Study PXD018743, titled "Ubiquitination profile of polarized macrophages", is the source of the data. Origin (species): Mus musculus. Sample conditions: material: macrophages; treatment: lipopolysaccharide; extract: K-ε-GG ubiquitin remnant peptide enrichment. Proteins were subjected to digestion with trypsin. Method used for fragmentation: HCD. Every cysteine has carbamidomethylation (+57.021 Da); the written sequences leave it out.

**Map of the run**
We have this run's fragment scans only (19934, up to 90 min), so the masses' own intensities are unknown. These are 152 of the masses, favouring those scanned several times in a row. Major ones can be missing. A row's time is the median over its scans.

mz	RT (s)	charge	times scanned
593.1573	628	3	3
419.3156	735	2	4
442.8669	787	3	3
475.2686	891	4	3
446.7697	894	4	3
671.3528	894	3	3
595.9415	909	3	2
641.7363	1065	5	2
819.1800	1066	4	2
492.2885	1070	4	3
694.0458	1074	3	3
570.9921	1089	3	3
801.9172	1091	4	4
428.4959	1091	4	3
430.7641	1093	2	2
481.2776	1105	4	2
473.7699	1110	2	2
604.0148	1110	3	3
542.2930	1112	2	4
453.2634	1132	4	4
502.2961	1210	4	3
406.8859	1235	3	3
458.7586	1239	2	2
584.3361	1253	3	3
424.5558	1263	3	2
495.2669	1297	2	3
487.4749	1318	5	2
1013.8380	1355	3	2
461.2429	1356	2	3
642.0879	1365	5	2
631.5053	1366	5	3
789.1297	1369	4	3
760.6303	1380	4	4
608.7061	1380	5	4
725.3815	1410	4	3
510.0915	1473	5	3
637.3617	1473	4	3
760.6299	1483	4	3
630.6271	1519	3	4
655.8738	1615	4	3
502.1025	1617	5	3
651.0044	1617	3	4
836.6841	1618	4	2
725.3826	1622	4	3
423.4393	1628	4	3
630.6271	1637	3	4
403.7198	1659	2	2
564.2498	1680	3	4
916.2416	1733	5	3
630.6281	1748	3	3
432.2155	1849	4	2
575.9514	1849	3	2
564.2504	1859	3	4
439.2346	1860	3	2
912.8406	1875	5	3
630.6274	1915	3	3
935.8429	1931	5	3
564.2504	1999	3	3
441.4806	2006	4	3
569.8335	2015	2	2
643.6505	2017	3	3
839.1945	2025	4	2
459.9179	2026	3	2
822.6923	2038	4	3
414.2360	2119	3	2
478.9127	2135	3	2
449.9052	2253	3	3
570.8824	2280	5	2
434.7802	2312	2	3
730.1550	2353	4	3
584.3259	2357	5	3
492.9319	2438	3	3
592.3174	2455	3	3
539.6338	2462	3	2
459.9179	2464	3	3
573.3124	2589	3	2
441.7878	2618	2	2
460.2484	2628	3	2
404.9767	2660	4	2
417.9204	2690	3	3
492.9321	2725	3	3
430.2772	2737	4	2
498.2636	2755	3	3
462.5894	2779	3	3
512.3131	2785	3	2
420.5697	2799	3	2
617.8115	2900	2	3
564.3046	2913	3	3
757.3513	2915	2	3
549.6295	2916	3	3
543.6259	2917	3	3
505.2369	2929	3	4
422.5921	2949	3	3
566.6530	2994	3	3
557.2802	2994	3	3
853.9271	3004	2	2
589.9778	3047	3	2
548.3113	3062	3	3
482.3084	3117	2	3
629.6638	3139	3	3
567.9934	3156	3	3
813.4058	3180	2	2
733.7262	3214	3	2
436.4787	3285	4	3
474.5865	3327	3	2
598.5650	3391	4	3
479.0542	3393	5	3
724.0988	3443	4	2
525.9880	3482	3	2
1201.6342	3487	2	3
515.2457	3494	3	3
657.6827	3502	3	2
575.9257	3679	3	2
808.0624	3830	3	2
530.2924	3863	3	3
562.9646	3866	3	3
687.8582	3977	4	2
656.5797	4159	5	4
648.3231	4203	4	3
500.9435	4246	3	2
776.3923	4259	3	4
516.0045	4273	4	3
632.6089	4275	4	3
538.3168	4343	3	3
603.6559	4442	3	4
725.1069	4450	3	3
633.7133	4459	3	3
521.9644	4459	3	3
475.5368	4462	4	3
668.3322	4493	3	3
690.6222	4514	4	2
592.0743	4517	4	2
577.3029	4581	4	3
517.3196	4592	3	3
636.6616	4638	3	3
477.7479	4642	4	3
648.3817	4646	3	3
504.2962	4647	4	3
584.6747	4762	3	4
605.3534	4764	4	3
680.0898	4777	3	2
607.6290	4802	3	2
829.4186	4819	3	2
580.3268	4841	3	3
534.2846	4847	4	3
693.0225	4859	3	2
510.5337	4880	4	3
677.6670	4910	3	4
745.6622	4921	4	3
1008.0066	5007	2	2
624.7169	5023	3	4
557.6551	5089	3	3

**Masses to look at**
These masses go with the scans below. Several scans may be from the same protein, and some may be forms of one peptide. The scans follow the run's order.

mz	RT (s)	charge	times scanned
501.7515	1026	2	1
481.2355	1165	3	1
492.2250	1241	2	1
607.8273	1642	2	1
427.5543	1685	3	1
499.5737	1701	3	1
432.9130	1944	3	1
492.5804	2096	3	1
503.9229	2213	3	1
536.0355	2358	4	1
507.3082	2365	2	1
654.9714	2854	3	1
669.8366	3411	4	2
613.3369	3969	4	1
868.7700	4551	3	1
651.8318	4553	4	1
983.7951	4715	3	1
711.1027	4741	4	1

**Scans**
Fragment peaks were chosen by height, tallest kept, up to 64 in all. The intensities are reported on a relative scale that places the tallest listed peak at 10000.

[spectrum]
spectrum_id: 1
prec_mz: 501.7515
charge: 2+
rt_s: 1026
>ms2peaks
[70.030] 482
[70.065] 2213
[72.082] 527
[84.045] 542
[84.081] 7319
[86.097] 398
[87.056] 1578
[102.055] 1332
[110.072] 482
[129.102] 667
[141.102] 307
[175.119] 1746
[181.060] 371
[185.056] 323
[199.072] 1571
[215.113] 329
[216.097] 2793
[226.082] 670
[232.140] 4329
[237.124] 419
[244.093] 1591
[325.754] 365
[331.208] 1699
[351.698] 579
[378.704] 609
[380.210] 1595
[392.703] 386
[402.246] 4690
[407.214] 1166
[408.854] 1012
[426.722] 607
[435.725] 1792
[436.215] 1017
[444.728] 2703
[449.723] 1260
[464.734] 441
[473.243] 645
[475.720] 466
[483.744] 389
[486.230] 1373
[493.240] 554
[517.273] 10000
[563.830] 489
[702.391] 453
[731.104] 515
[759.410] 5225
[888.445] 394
Ion assignments: 175.12 [y1+], 232.14 [y2+], 331.21 [y3+], 402.25 [y4+], 517.27 [y5+], 759.41 [y6+], 380.21 [y6++], 888.45 [y7+], 444.73 [y7++], 244.09 [b2+], 486.23 [b3+], 215.11 [y2-NH3+], 435.73 [y7-H2O++], 436.22 [y7-NH3++], 226.08 [b2-H2O+], 87.06 [a1+], 216.10 [a2+], 493.24 [prec-NH3++], 72.08 [Imm-V], 84.05 [Imm-E-H2O], 102.06 [Imm-E]
Likeliest peptide: NEK[+114.0429]DAVGR (0.99)

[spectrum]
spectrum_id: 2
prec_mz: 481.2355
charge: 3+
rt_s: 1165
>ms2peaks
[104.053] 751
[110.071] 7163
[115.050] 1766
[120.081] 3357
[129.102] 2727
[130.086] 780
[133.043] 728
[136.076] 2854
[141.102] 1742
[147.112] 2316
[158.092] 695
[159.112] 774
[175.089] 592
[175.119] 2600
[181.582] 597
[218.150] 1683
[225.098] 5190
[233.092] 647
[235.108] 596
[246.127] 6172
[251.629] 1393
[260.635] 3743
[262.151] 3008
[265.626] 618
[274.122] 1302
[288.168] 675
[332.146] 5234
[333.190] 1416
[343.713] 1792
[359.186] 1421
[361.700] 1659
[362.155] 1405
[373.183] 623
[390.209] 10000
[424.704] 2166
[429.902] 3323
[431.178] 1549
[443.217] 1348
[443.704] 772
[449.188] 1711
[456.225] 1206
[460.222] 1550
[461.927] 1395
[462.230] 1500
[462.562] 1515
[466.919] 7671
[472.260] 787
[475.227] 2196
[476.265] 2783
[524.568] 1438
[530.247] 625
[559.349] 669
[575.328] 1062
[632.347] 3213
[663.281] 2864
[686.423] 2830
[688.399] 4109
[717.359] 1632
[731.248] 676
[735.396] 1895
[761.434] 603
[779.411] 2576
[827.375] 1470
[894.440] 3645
Ion assignments: 175.12 [y1+], 262.15 [y2+], 390.21 [y3+], 632.35 [y4+], 779.41 [y5+], 894.44 [y6+], 225.10 [b2+], 362.16 [b3+], 181.58 [b3++], 449.19 [b4+], 663.28 [b6+], 332.15 [b6++], 158.09 [y1-NH3+], 373.18 [y3-NH3+], 431.18 [b4-H2O+], 530.25 [b5-H2O+], 265.63 [b5-H2O++], 475.23 [prec-H2O+++], 110.07 [Imm-H], 120.08 [Imm-F]
Likeliest peptide: HSHSVDFK[+114.0429]QSR (0.99)

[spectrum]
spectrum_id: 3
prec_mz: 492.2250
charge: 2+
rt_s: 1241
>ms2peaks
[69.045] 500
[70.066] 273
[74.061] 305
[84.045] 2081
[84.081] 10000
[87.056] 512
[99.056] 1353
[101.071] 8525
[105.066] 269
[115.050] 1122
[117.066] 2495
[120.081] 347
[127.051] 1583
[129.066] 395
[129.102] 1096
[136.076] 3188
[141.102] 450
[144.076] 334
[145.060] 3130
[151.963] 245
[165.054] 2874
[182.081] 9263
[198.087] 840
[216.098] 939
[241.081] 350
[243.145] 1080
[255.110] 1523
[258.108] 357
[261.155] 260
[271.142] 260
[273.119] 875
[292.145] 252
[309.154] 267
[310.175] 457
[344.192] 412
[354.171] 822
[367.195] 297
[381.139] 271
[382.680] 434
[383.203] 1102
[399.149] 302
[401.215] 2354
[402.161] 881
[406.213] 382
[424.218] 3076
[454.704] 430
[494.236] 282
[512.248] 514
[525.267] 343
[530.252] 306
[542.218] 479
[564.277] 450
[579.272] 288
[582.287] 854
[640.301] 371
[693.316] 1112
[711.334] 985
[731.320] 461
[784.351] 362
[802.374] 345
Ion assignments: 182.08 [y1+], 424.22 [y2+], 525.27 [y3+], 582.29 [y4+], 711.33 [y5+], 145.06 [b2+], 273.12 [b3+], 402.16 [b4+], 802.37 [b7+], 564.28 [y4-H2O+], 693.32 [y5-H2O+], 454.70 [y7-H2O++], 127.05 [b2-H2O+], 255.11 [b3-H2O+], 542.22 [b6-H2O+], 784.35 [b7-H2O+], 117.07 [a2+], 198.09 [internal SQ-H2O], 216.10 [internal SQ], 258.11 [internal QE], 344.19 [internal TK[+114.0429]], 383.20 [internal GTK[+114.0429]-H2O], 401.22 [internal GTK[+114.0429]], 530.25 [internal EGTK[+114.0429]], 74.06 [Imm-T], 84.05 [Imm-E-H2O], 101.07 [Imm-Q], 136.08 [Imm-Y]
Likeliest peptide: GSQEGTK[+114.0429]Y (0.99)

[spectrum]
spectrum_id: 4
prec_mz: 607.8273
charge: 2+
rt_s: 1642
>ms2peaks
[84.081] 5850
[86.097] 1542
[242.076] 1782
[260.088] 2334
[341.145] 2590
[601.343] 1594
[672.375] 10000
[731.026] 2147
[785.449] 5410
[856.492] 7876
Ion assignments: 601.34 [y4+], 672.38 [y5+], 785.45 [y6+], 856.49 [y7+], 260.09 [b3+], 242.08 [b3-H2O+], 341.15 [b4-H2O+], 86.10 [Imm-L/I]
Likeliest peptide: DGSVAIASK[+114.0429]PR (0.99)

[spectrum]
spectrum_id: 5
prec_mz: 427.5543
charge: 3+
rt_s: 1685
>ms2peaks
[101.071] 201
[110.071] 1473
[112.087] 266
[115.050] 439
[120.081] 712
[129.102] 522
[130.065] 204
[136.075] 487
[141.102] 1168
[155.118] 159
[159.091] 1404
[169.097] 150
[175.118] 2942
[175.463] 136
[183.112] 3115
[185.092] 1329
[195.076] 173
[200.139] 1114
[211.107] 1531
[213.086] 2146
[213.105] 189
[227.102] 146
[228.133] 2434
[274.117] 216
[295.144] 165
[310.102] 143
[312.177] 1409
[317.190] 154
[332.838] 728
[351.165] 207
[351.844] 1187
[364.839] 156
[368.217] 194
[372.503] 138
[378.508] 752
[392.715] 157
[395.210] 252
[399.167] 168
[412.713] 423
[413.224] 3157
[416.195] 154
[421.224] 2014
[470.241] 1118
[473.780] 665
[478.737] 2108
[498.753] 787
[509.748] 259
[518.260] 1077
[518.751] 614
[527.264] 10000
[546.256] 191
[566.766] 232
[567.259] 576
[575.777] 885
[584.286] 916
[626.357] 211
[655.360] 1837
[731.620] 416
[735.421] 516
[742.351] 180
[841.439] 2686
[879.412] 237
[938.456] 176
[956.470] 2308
Ion assignments: 175.12 [y1+], 312.18 [y2+], 413.22 [y3+], 655.36 [y4+], 841.44 [y5+], 421.22 [y5++], 956.47 [y6+], 478.74 [y6++], 527.26 [y7++], 351.84 [y7+++], 584.29 [y8++], 228.13 [b2+], 395.21 [y3-H2O+], 412.71 [y5-NH3++], 938.46 [y6-H2O+], 518.26 [y7-H2O++], 518.75 [y7-NH3++], 575.78 [y8-NH3++], 211.11 [b2-NH3+], 200.14 [a2+], 185.09 [internal PD-CO], 213.09 [internal PD], 399.17 [internal PDW], 742.35 [internal PDWK[+114.0429]T], 879.41 [internal PDWK[+114.0429]TH], 110.07 [Imm-H], 112.09 [Imm-R-NH3], 159.09 [Imm-W]
Likeliest peptide: INPDWK[+114.0429]THR (0.99)

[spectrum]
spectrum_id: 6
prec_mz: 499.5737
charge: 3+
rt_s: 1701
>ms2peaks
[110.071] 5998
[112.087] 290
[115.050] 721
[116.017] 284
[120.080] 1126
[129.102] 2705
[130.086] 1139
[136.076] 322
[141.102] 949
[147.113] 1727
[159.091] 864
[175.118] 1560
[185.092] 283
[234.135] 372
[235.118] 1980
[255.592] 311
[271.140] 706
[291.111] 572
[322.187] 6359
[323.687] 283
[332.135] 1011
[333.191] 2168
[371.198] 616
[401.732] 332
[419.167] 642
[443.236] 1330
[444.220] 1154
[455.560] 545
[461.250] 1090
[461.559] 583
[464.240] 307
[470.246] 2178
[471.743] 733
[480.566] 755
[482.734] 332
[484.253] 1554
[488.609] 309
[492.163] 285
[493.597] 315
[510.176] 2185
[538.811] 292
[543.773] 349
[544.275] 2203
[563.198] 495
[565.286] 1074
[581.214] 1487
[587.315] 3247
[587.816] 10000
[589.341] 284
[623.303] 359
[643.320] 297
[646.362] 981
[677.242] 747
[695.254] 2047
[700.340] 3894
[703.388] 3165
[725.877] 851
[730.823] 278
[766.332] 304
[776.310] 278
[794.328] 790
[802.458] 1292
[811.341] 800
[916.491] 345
Ion assignments: 147.11 [y1+], 333.19 [y2+], 461.25 [y3+], 703.39 [y4+], 802.46 [y5+], 401.73 [y5++], 916.49 [y6+], 235.12 [b2+], 510.18 [b4+], 255.59 [b4++], 581.21 [b5+], 291.11 [b5++], 695.25 [b6+], 794.33 [b7+], 129.10 [y1-H2O+], 130.09 [y1-NH3+], 443.24 [y3-H2O+], 444.22 [y3-NH3+], 332.14 [b3-H2O+], 492.16 [b4-H2O+], 563.20 [b5-H2O+], 677.24 [b6-H2O+], 776.31 [b7-H2O+], 766.33 [a7+], 110.07 [Imm-H], 159.09 [Imm-W]
Likeliest peptide: HPDCANVK[+114.0429]QWK (0.99)

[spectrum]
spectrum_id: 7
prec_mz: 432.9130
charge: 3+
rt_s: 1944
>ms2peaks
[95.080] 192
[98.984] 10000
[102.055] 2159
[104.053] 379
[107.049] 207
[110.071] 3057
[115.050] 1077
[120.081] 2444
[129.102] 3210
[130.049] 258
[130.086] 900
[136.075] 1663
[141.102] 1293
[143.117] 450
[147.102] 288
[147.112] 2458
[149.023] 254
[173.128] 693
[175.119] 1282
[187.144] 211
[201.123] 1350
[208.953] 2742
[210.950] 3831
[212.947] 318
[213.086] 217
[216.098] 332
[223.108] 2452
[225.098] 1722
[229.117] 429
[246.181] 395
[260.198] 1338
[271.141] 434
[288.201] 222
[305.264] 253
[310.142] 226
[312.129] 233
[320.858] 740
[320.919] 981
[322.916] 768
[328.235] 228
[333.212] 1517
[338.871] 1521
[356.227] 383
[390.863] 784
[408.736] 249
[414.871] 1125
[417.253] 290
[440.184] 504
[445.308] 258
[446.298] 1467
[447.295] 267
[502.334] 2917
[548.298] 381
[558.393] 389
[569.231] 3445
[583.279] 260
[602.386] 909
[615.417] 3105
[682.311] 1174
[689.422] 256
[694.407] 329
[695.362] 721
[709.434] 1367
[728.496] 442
Ion assignments: 147.11 [y1+], 260.20 [y2+], 502.33 [y3+], 615.42 [y4+], 728.50 [y5+], 225.10 [b2+], 312.13 [b3+], 440.18 [b4+], 569.23 [b5+], 682.31 [b6+], 129.10 [y1-H2O+], 130.09 [y1-NH3+], 102.06 [Imm-E], 110.07 [Imm-H]
Likeliest peptide: SHSQELLK[+114.0429]IK (0.99)

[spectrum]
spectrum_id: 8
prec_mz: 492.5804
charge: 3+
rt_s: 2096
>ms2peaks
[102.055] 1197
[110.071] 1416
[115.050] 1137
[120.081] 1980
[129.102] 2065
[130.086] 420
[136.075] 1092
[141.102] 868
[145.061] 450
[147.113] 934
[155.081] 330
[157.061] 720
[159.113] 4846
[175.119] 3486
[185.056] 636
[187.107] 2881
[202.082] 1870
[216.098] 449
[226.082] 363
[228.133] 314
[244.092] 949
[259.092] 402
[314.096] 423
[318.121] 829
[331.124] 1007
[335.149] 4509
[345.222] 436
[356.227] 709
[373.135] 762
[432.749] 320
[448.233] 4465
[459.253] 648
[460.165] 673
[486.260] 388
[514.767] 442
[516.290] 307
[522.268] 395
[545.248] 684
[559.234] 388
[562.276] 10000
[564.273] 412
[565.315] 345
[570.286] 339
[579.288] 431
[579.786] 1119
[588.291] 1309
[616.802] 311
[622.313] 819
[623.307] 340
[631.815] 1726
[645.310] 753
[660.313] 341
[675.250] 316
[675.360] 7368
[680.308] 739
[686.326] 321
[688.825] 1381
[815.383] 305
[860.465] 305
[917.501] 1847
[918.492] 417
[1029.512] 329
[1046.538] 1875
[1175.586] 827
Ion assignments: 175.12 [y1+], 335.15 [y2+], 448.23 [y3+], 562.28 [y4+], 675.36 [y5+], 917.50 [y6+], 459.25 [y6++], 1046.54 [y7+], 1175.59 [y8+], 588.29 [y8++], 645.31 [y9++], 187.11 [b2+], 559.23 [b5+], 318.12 [y2-NH3+], 545.25 [y4-NH3+], 1029.51 [y7-NH3+], 514.77 [y7-H2O++], 579.29 [y8-H2O++], 579.79 [y8-NH3++], 159.11 [a2+], 202.08 [internal SN], 216.10 [internal NE-CO], 226.08 [internal NE-H2O], 228.13 [internal LN], 244.09 [internal NE], 259.09 [internal EE], 331.12 [internal SNE], 356.23 [internal K[+114.0429]L], 373.14 [internal NEE], 460.17 [internal SNEE], 102.06 [Imm-E]
Likeliest peptide: VSNEEK[+114.0429]LNLCR (0.99)

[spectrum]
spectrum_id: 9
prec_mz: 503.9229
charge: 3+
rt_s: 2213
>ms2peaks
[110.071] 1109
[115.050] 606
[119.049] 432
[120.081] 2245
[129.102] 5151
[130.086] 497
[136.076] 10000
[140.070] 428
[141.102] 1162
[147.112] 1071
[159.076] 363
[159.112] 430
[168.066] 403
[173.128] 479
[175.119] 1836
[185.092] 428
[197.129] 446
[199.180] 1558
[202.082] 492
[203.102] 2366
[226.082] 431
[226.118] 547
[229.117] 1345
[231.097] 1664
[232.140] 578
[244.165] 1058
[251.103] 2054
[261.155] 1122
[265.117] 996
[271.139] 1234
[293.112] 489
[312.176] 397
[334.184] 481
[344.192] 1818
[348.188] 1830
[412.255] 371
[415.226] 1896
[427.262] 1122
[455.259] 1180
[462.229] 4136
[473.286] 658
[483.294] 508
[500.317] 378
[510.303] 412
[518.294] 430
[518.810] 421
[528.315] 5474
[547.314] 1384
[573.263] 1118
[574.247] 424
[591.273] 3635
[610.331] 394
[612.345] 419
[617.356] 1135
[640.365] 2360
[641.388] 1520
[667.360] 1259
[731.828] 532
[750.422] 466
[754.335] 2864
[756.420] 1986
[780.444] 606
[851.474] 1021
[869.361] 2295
Ion assignments: 147.11 [y1+], 261.16 [y2+], 348.19 [y3+], 462.23 [y4+], 591.27 [y5+], 754.34 [y6+], 869.36 [y7+], 344.19 [b2+], 415.23 [b3+], 528.32 [b4+], 641.39 [b5+], 756.42 [b6+], 129.10 [y1-H2O+], 130.09 [y1-NH3+], 573.26 [y5-H2O+], 574.25 [y5-NH3+], 510.30 [b4-H2O+], 500.32 [a4+], 202.08 [internal NS], 229.12 [internal ID], 265.12 [internal YE-CO], 293.11 [internal YE], 427.26 [internal K[+114.0429]AL], 136.08 [Imm-Y]
Likeliest peptide: TK[+114.0429]ALIDYENSNK (0.99)

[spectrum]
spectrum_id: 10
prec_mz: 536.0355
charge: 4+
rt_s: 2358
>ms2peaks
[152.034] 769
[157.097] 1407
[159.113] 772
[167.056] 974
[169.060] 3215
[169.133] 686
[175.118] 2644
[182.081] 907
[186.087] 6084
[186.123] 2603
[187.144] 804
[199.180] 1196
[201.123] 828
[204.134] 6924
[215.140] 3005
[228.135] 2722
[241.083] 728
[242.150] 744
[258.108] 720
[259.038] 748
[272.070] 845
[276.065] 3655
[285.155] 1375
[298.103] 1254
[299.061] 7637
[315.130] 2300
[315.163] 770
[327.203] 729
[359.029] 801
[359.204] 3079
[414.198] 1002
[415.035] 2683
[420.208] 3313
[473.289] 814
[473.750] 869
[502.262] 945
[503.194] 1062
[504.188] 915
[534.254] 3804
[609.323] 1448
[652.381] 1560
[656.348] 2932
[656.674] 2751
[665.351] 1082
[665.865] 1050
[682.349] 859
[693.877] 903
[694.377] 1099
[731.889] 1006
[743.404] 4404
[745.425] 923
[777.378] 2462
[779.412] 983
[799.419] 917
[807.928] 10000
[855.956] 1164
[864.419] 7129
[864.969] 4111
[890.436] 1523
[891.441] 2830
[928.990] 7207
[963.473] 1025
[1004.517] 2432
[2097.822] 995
Ion assignments: 204.13 [y2+], 420.21 [y4+], 777.38 [y6+], 963.47 [y8+], 693.88 [y12++], 743.40 [y13++], 807.93 [y14++], 928.99 [y16++], 157.10 [b2+], 285.16 [b3+], 414.20 [b4+], 186.12 [y2-H2O+], 315.16 [y3-H2O+], 799.42 [y14-NH3++], 855.96 [y15-NH3++], 315.13 [internal GQE], 694.38 [y12++ 13C]
Likeliest peptide: VGQEIEVRPGIVSK[+114.0429]DSEGK (0.99)

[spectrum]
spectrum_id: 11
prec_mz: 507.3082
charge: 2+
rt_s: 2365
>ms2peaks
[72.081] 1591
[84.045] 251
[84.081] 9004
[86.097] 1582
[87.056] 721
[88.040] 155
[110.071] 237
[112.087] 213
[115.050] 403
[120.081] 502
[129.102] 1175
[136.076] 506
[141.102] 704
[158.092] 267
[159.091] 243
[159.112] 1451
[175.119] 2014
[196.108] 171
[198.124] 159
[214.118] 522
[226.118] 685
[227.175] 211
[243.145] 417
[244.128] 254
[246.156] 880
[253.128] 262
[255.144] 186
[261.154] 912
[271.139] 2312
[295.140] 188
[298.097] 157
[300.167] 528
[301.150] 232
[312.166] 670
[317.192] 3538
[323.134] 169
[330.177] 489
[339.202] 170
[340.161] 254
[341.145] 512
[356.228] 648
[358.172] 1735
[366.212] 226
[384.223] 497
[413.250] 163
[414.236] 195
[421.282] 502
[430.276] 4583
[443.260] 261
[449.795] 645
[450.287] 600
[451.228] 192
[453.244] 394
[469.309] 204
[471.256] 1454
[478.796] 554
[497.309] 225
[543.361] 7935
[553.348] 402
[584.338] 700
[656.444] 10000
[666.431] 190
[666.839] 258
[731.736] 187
Ion assignments: 175.12 [y1+], 246.16 [y2+], 317.19 [y3+], 430.28 [y4+], 543.36 [y5+], 656.44 [y6+], 449.80 [y7++], 358.17 [b2+], 471.26 [b3+], 584.34 [b4+], 158.09 [y1-NH3+], 300.17 [y3-NH3+], 413.25 [y4-NH3+], 340.16 [b2-H2O+], 341.15 [b2-NH3+], 453.24 [b3-H2O+], 88.04 [a1+], 330.18 [a2+], 443.26 [a3+], 227.18 [internal LL], 356.23 [internal K[+114.0429]L], 469.31 [internal K[+114.0429]LL], 86.10 [Imm-L/I], 112.09 [Imm-R-NH3]
Likeliest peptide: DK[+114.0429]LLIAAR (0.99)

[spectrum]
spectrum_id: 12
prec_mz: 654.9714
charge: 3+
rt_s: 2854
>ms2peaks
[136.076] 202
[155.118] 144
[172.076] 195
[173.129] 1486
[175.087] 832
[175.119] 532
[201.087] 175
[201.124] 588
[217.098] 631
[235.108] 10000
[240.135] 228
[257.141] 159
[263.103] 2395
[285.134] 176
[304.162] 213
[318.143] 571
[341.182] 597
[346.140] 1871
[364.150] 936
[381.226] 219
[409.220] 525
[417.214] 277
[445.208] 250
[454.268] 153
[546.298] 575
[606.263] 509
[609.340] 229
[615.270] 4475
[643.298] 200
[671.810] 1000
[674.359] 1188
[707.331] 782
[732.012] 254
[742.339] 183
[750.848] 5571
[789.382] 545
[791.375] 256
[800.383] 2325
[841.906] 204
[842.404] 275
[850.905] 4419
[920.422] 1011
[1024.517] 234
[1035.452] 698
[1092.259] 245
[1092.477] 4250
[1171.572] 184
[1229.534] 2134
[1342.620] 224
Ion assignments: 175.12 [y1+], 304.16 [y2+], 546.30 [y3+], 674.36 [y4+], 789.38 [y5+], 920.42 [y6+], 1035.45 [y7+], 1092.48 [y8+], 1229.53 [y9+], 615.27 [y9++], 1342.62 [y10+], 671.81 [y10++], 707.33 [y11++], 750.85 [y12++], 800.38 [y13++], 850.91 [y14++], 263.10 [b2+], 364.15 [b3+], 606.26 [y9-H2O++], 742.34 [y12-NH3++], 791.38 [y13-H2O++], 841.91 [y14-H2O++], 346.14 [b3-H2O+], 445.21 [b4-H2O+], 235.11 [a2+], 173.13 [internal TV-CO], 201.12 [internal TV], 409.22 [internal SALH], 842.40 [y14-H2O++ 13C]
Likeliest peptide: DFTVSALHGDMDQK[+114.0429]ER (0.99)

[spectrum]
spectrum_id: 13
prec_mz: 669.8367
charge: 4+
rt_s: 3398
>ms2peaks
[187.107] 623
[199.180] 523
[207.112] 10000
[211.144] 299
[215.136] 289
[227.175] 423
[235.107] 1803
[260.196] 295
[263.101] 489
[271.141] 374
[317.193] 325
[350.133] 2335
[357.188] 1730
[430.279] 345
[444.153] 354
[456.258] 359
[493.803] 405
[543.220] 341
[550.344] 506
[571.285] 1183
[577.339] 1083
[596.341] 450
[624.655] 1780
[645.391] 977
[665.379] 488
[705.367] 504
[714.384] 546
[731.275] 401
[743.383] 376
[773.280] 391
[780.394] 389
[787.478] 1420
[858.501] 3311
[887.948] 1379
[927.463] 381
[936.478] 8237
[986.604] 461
Ion assignments: 260.20 [y2+], 645.39 [y7+], 858.50 [y10+], 986.60 [y11+], 493.80 [y11++], 550.34 [y12++], 887.95 [y18++], 936.48 [y19++], 624.66 [y19+++], 705.37 [y20+++], 743.38 [y21+++], 235.11 [b2+], 350.13 [b3+], 207.11 [a2+], 199.18 [internal IL-CO], 227.18 [internal IL], 263.10 [internal FD], 357.19 [internal NK[+114.0429]], 444.15 [internal PGCE], 456.26 [internal VNK[+114.0429]], 543.22 [internal PGCEV], 571.29 [internal DVNK[+114.0429]]
Likeliest peptide: SFDVNK[+114.0429]PGCEVDDLKGGVAGGSILK (0.99)

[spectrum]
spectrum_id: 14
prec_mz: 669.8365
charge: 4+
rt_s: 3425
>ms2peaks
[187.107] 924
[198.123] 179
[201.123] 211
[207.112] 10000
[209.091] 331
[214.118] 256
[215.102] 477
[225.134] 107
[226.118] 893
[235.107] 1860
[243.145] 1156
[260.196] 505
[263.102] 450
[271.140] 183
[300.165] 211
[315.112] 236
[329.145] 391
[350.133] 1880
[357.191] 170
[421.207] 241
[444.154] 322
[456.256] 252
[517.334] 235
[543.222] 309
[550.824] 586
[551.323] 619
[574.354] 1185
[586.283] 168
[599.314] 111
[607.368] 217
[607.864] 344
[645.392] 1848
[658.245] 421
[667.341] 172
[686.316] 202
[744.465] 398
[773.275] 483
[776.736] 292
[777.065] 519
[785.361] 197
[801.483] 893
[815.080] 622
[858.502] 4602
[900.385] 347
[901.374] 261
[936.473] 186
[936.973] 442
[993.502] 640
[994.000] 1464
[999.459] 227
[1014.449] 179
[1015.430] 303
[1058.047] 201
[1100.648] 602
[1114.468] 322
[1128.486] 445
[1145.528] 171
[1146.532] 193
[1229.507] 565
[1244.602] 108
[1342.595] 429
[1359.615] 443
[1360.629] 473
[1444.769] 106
The same precursor as scan 13 and at about the same time. A modification may sit on another residue here, which would move the fragments between the two sites. Shared peaks include that scan's b2+, b3+, y2+, y7+ and y10+.
Ion assignments: 260.20 [y2+], 517.33 [y5+], 574.35 [y6+], 645.39 [y7+], 744.47 [y8+], 801.48 [y9+], 858.50 [y10+], 1100.65 [y11+], 550.82 [y11++], 607.37 [y12++], 993.50 [y19++], 235.11 [b2+], 350.13 [b3+], 207.11 [a2+], 187.11 [internal DV-CO], 201.12 [internal SI], 214.12 [internal VN], 215.10 [internal DV], 243.15 [internal NK], 263.10 [internal FD], 300.17 [internal K[+114.0429]G], 315.11 [internal PGC], 329.15 [internal DVN], 357.19 [internal K[+114.0429]GG], 444.15 [internal PGCE], 456.26 [internal K[+114.0429]GGV], 543.22 [internal PGCEV], 586.28 [internal DDLK[+114.0429]], 658.25 [internal PGCEVD], 551.32 [y11++ 13C], 994.00 [y19++ 13C]
Likeliest peptide: SFDVNKPGCEVDDLK[+114.0429]GGVAGGSILK (0.99)

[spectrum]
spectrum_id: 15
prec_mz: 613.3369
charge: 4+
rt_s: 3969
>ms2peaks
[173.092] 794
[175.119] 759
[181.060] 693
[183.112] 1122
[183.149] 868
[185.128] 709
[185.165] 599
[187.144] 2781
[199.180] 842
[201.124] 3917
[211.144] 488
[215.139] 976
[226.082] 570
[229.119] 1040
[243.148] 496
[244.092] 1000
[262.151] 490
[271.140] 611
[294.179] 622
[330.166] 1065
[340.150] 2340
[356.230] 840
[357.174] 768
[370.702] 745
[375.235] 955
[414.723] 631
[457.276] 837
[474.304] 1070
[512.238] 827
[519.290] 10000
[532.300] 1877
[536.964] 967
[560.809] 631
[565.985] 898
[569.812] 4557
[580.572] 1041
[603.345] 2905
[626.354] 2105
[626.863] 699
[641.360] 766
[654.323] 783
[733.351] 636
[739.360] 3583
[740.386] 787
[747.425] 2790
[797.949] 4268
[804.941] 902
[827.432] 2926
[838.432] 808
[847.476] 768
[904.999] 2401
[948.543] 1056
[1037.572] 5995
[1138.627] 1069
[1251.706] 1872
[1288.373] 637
Ion assignments: 175.12 [y1+], 262.15 [y2+], 375.24 [y3+], 474.30 [y4+], 603.35 [y5+], 370.70 [y6++], 827.43 [y7+], 1037.57 [y9+], 519.29 [y9++], 1138.63 [y10+], 569.81 [y10++], 1251.71 [y11+], 626.35 [y11++], 747.43 [y12++], 797.95 [y13++], 532.30 [y13+++], 847.48 [y14++], 905.00 [y15++], 641.36 [y16+++], 244.09 [b2+], 357.17 [b3+], 457.28 [y4-NH3+], 560.81 [y10-H2O++], 226.08 [b2-H2O+], 340.15 [b3-NH3+], 512.24 [b5-NH3+], 739.36 [b7-H2O+], 838.43 [b8-H2O+], 173.09 [internal AT], 183.11 [internal VT-H2O], 183.15 [internal PL-CO], 185.13 [internal LA], 187.14 [internal TL-CO], 201.12 [internal VT], 211.14 [internal PL], 215.14 [internal TL], 229.12 [internal DL], 330.17 [internal TLD], 356.23 [internal K[+114.0429]L]
Likeliest peptide: QDLATLDVTK[+114.0429]LTPLSHEVISR (0.99)

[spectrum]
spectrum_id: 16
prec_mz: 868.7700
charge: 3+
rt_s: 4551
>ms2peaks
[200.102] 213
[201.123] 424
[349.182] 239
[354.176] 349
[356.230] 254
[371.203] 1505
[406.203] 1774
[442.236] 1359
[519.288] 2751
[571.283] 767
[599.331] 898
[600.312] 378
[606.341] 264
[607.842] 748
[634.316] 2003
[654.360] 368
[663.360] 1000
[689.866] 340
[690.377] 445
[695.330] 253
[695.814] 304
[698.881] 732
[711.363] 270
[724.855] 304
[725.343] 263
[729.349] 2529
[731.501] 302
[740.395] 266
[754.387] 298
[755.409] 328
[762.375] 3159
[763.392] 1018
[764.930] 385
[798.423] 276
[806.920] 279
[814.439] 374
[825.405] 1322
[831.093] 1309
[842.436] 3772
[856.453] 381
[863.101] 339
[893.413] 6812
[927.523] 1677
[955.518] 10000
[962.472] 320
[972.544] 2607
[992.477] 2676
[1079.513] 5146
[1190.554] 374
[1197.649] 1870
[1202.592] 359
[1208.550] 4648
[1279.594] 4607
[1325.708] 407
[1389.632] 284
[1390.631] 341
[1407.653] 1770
Ion assignments: 349.18 [y3+], 406.20 [y4+], 519.29 [y5+], 634.32 [y6+], 762.38 [y7+], 893.41 [y8+], 992.48 [y9+], 1079.51 [y10+], 1208.55 [y11+], 1279.59 [y12+], 1407.65 [y13+], 825.41 [y14++], 1202.59 [y20++], 201.12 [b2+], 600.31 [b5+], 729.35 [b6+], 842.44 [b7+], 955.52 [b8+], 1197.65 [b9+], 599.33 [b9++], 1325.71 [b10+], 663.36 [b10++], 698.88 [b11++], 763.39 [b12++], 806.92 [b13++], 856.45 [b14++], 1190.55 [y11-H2O+], 1389.63 [y13-H2O+], 1390.63 [y13-NH3+], 695.33 [y13-H2O++], 695.81 [y13-NH3++], 654.36 [b10-H2O++], 689.87 [b11-H2O++], 754.39 [b12-H2O++], 814.44 [a7+], 927.52 [a8+], 863.10 [prec-NH3+++], 200.10 [internal QA], 356.23 [internal LK[+114.0429]], 371.20 [internal K[+114.0429]Q], 571.28 [internal K[+114.0429]QAE]
Likeliest peptide: TVNREELLK[+114.0429]QAESVMQDLGSSR (0.99)

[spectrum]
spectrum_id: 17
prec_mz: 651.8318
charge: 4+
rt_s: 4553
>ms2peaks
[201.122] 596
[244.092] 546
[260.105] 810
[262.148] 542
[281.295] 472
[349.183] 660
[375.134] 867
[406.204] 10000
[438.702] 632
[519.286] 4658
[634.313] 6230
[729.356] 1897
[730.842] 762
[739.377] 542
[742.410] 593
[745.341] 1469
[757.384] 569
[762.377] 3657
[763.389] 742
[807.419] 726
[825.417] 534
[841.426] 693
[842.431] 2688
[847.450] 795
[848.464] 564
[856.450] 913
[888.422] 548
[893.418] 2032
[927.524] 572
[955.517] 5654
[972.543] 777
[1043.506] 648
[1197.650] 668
Same neutral mass as scan 16, at another charge and at about the same time. Recurring here: scan 16's b12++, b14++, y3+, y4+, y5+, y6+, y7+ and y8+.
Ion assignments: 262.15 [y2+], 349.18 [y3+], 406.20 [y4+], 519.29 [y5+], 634.31 [y6+], 762.38 [y7+], 893.42 [y8+], 201.12 [b2+], 729.36 [b6+], 842.43 [b7+], 955.52 [b8+], 1197.65 [b9+], 763.39 [b12++], 856.45 [b14++], 1043.51 [b17++], 745.34 [y7-NH3+], 438.70 [y8-NH3++], 825.42 [b7-NH3+], 847.45 [b14-H2O++], 927.52 [a8+], 244.09 [internal QD], 260.11 [internal MQ], 375.13 [internal MQD]
Likeliest peptide: TVNREELLK[+114.0429]QAESVMQDLGSSR (0.99)

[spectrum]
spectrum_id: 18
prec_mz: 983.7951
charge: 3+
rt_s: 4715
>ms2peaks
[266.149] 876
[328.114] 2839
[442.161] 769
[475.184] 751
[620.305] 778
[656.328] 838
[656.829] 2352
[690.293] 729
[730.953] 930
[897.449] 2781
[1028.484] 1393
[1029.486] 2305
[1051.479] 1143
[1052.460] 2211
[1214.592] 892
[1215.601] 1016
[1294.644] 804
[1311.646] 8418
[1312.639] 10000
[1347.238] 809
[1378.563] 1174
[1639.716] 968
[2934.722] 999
Ion assignments: 897.45 [y7+], 1028.48 [y8+], 1214.59 [y10+], 1311.65 [y11+], 656.33 [y11++], 620.31 [b4+], 1051.48 [b8+], 1378.56 [b11+], 328.11 [internal PDD], 442.16 [internal NPDD], 475.18 [internal PDDF], 1215.60 [y10+ 13C], 1312.64 [y11+ 13C]
Likeliest peptide: K[+114.0429]TFESTENPDDFLPSVMTCVNYLK (0.90)

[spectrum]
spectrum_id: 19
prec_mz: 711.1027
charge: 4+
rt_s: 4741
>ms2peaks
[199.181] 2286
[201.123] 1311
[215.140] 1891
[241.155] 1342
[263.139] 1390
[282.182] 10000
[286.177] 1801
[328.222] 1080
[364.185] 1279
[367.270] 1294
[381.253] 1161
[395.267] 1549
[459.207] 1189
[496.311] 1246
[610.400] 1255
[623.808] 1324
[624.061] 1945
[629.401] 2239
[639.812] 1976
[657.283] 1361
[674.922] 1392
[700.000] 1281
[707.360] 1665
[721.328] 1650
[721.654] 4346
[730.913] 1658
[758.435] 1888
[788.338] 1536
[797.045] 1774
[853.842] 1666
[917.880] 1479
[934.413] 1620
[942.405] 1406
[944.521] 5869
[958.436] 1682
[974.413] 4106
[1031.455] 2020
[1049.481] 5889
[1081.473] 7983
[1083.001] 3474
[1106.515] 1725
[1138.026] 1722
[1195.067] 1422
Ion assignments: 657.28 [y5+], 459.21 [y7++], 853.84 [y13++], 917.88 [y14++], 974.41 [y15++], 1081.47 [y17++], 721.33 [y17+++], 1138.03 [y18++], 639.81 [y21++++], 286.18 [b3+], 1049.48 [y17-CH4SO++], 282.18 [internal PAL], 328.22 [internal LIT], 395.27 [internal PALI], 496.31 [internal PALIT]
Likeliest peptide: SVVPALITLLQM[+15.9949]EHNFDIM[+15.9949]NHACR (0.90)

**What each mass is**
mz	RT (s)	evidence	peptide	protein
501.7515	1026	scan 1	NEK[+114.0429]DAVGR	Trip12
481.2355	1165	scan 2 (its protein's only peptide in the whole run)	HSHSVDFK[+114.0429]QSR	Etv6 (rests on one peptide)
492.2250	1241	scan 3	GSQEGTK[+114.0429]Y	Trip12
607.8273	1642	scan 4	DGSVAIASK[+114.0429]PR	Oxct1
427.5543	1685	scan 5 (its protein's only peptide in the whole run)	INPDWK[+114.0429]THR	Mettl9 (rests on one peptide)
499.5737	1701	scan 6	HPDCANVK[+114.0429]QWK	Trip12
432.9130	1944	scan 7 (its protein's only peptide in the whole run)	SHSQELLK[+114.0429]IK	Plagl2 (rests on one peptide)
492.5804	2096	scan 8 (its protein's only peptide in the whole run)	VSNEEK[+114.0429]LNLCR	Psenen (rests on one peptide)
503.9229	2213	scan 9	TK[+114.0429]ALIDYENSNK	Snx5
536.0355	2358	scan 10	VGQEIEVRPGIVSK[+114.0429]DSEGK	Eif2s3x
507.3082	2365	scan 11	DK[+114.0429]LLIAAR	Trip12
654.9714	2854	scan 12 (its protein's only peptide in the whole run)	DFTVSALHGDMDQK[+114.0429]ER	Eif4a2 (rests on one peptide)
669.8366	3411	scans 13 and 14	SFDVNK[+114.0429]PGCEVDDLKGGVAGGSILK	Eif2s3x (or a close relative)
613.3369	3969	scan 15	QDLATLDVTK[+114.0429]LTPLSHEVISR	Eif2s3x
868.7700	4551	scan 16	TVNREELLK[+114.0429]QAESVMQDLGSSR	Trip12
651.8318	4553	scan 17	TVNREELLK[+114.0429]QAESVMQDLGSSR	Trip12
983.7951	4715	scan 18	K[+114.0429]TFESTENPDDFLPSVMTCVNYLK	Trip12
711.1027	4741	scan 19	SVVPALITLLQM[+15.9949]EHNFDIM[+15.9949]NHACR	Trip12

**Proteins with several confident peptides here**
- Scans 1, 3, 6, 11, 16, 17, 18 and 19: 7 peptides of E3 ubiquitin-protein ligase TRIP12 (Trip12, G5E870). These scans cover residues 486-509, 1208-1215, 1306-1316, 1625-1646, 1695-1702, 1974-1997 and 2009-2016 of its 2025 residues.
- Scans 10, 13, 14 and 15: 3 peptides of Eukaryotic translation initiation factor 2 subunit 3, X-linked (Eif2s3x, Q9Z0N1). These scans cover residues 18-38, 261-285 and 290-308 of its 472 residues. 1 of the peptides could also come from a close relative.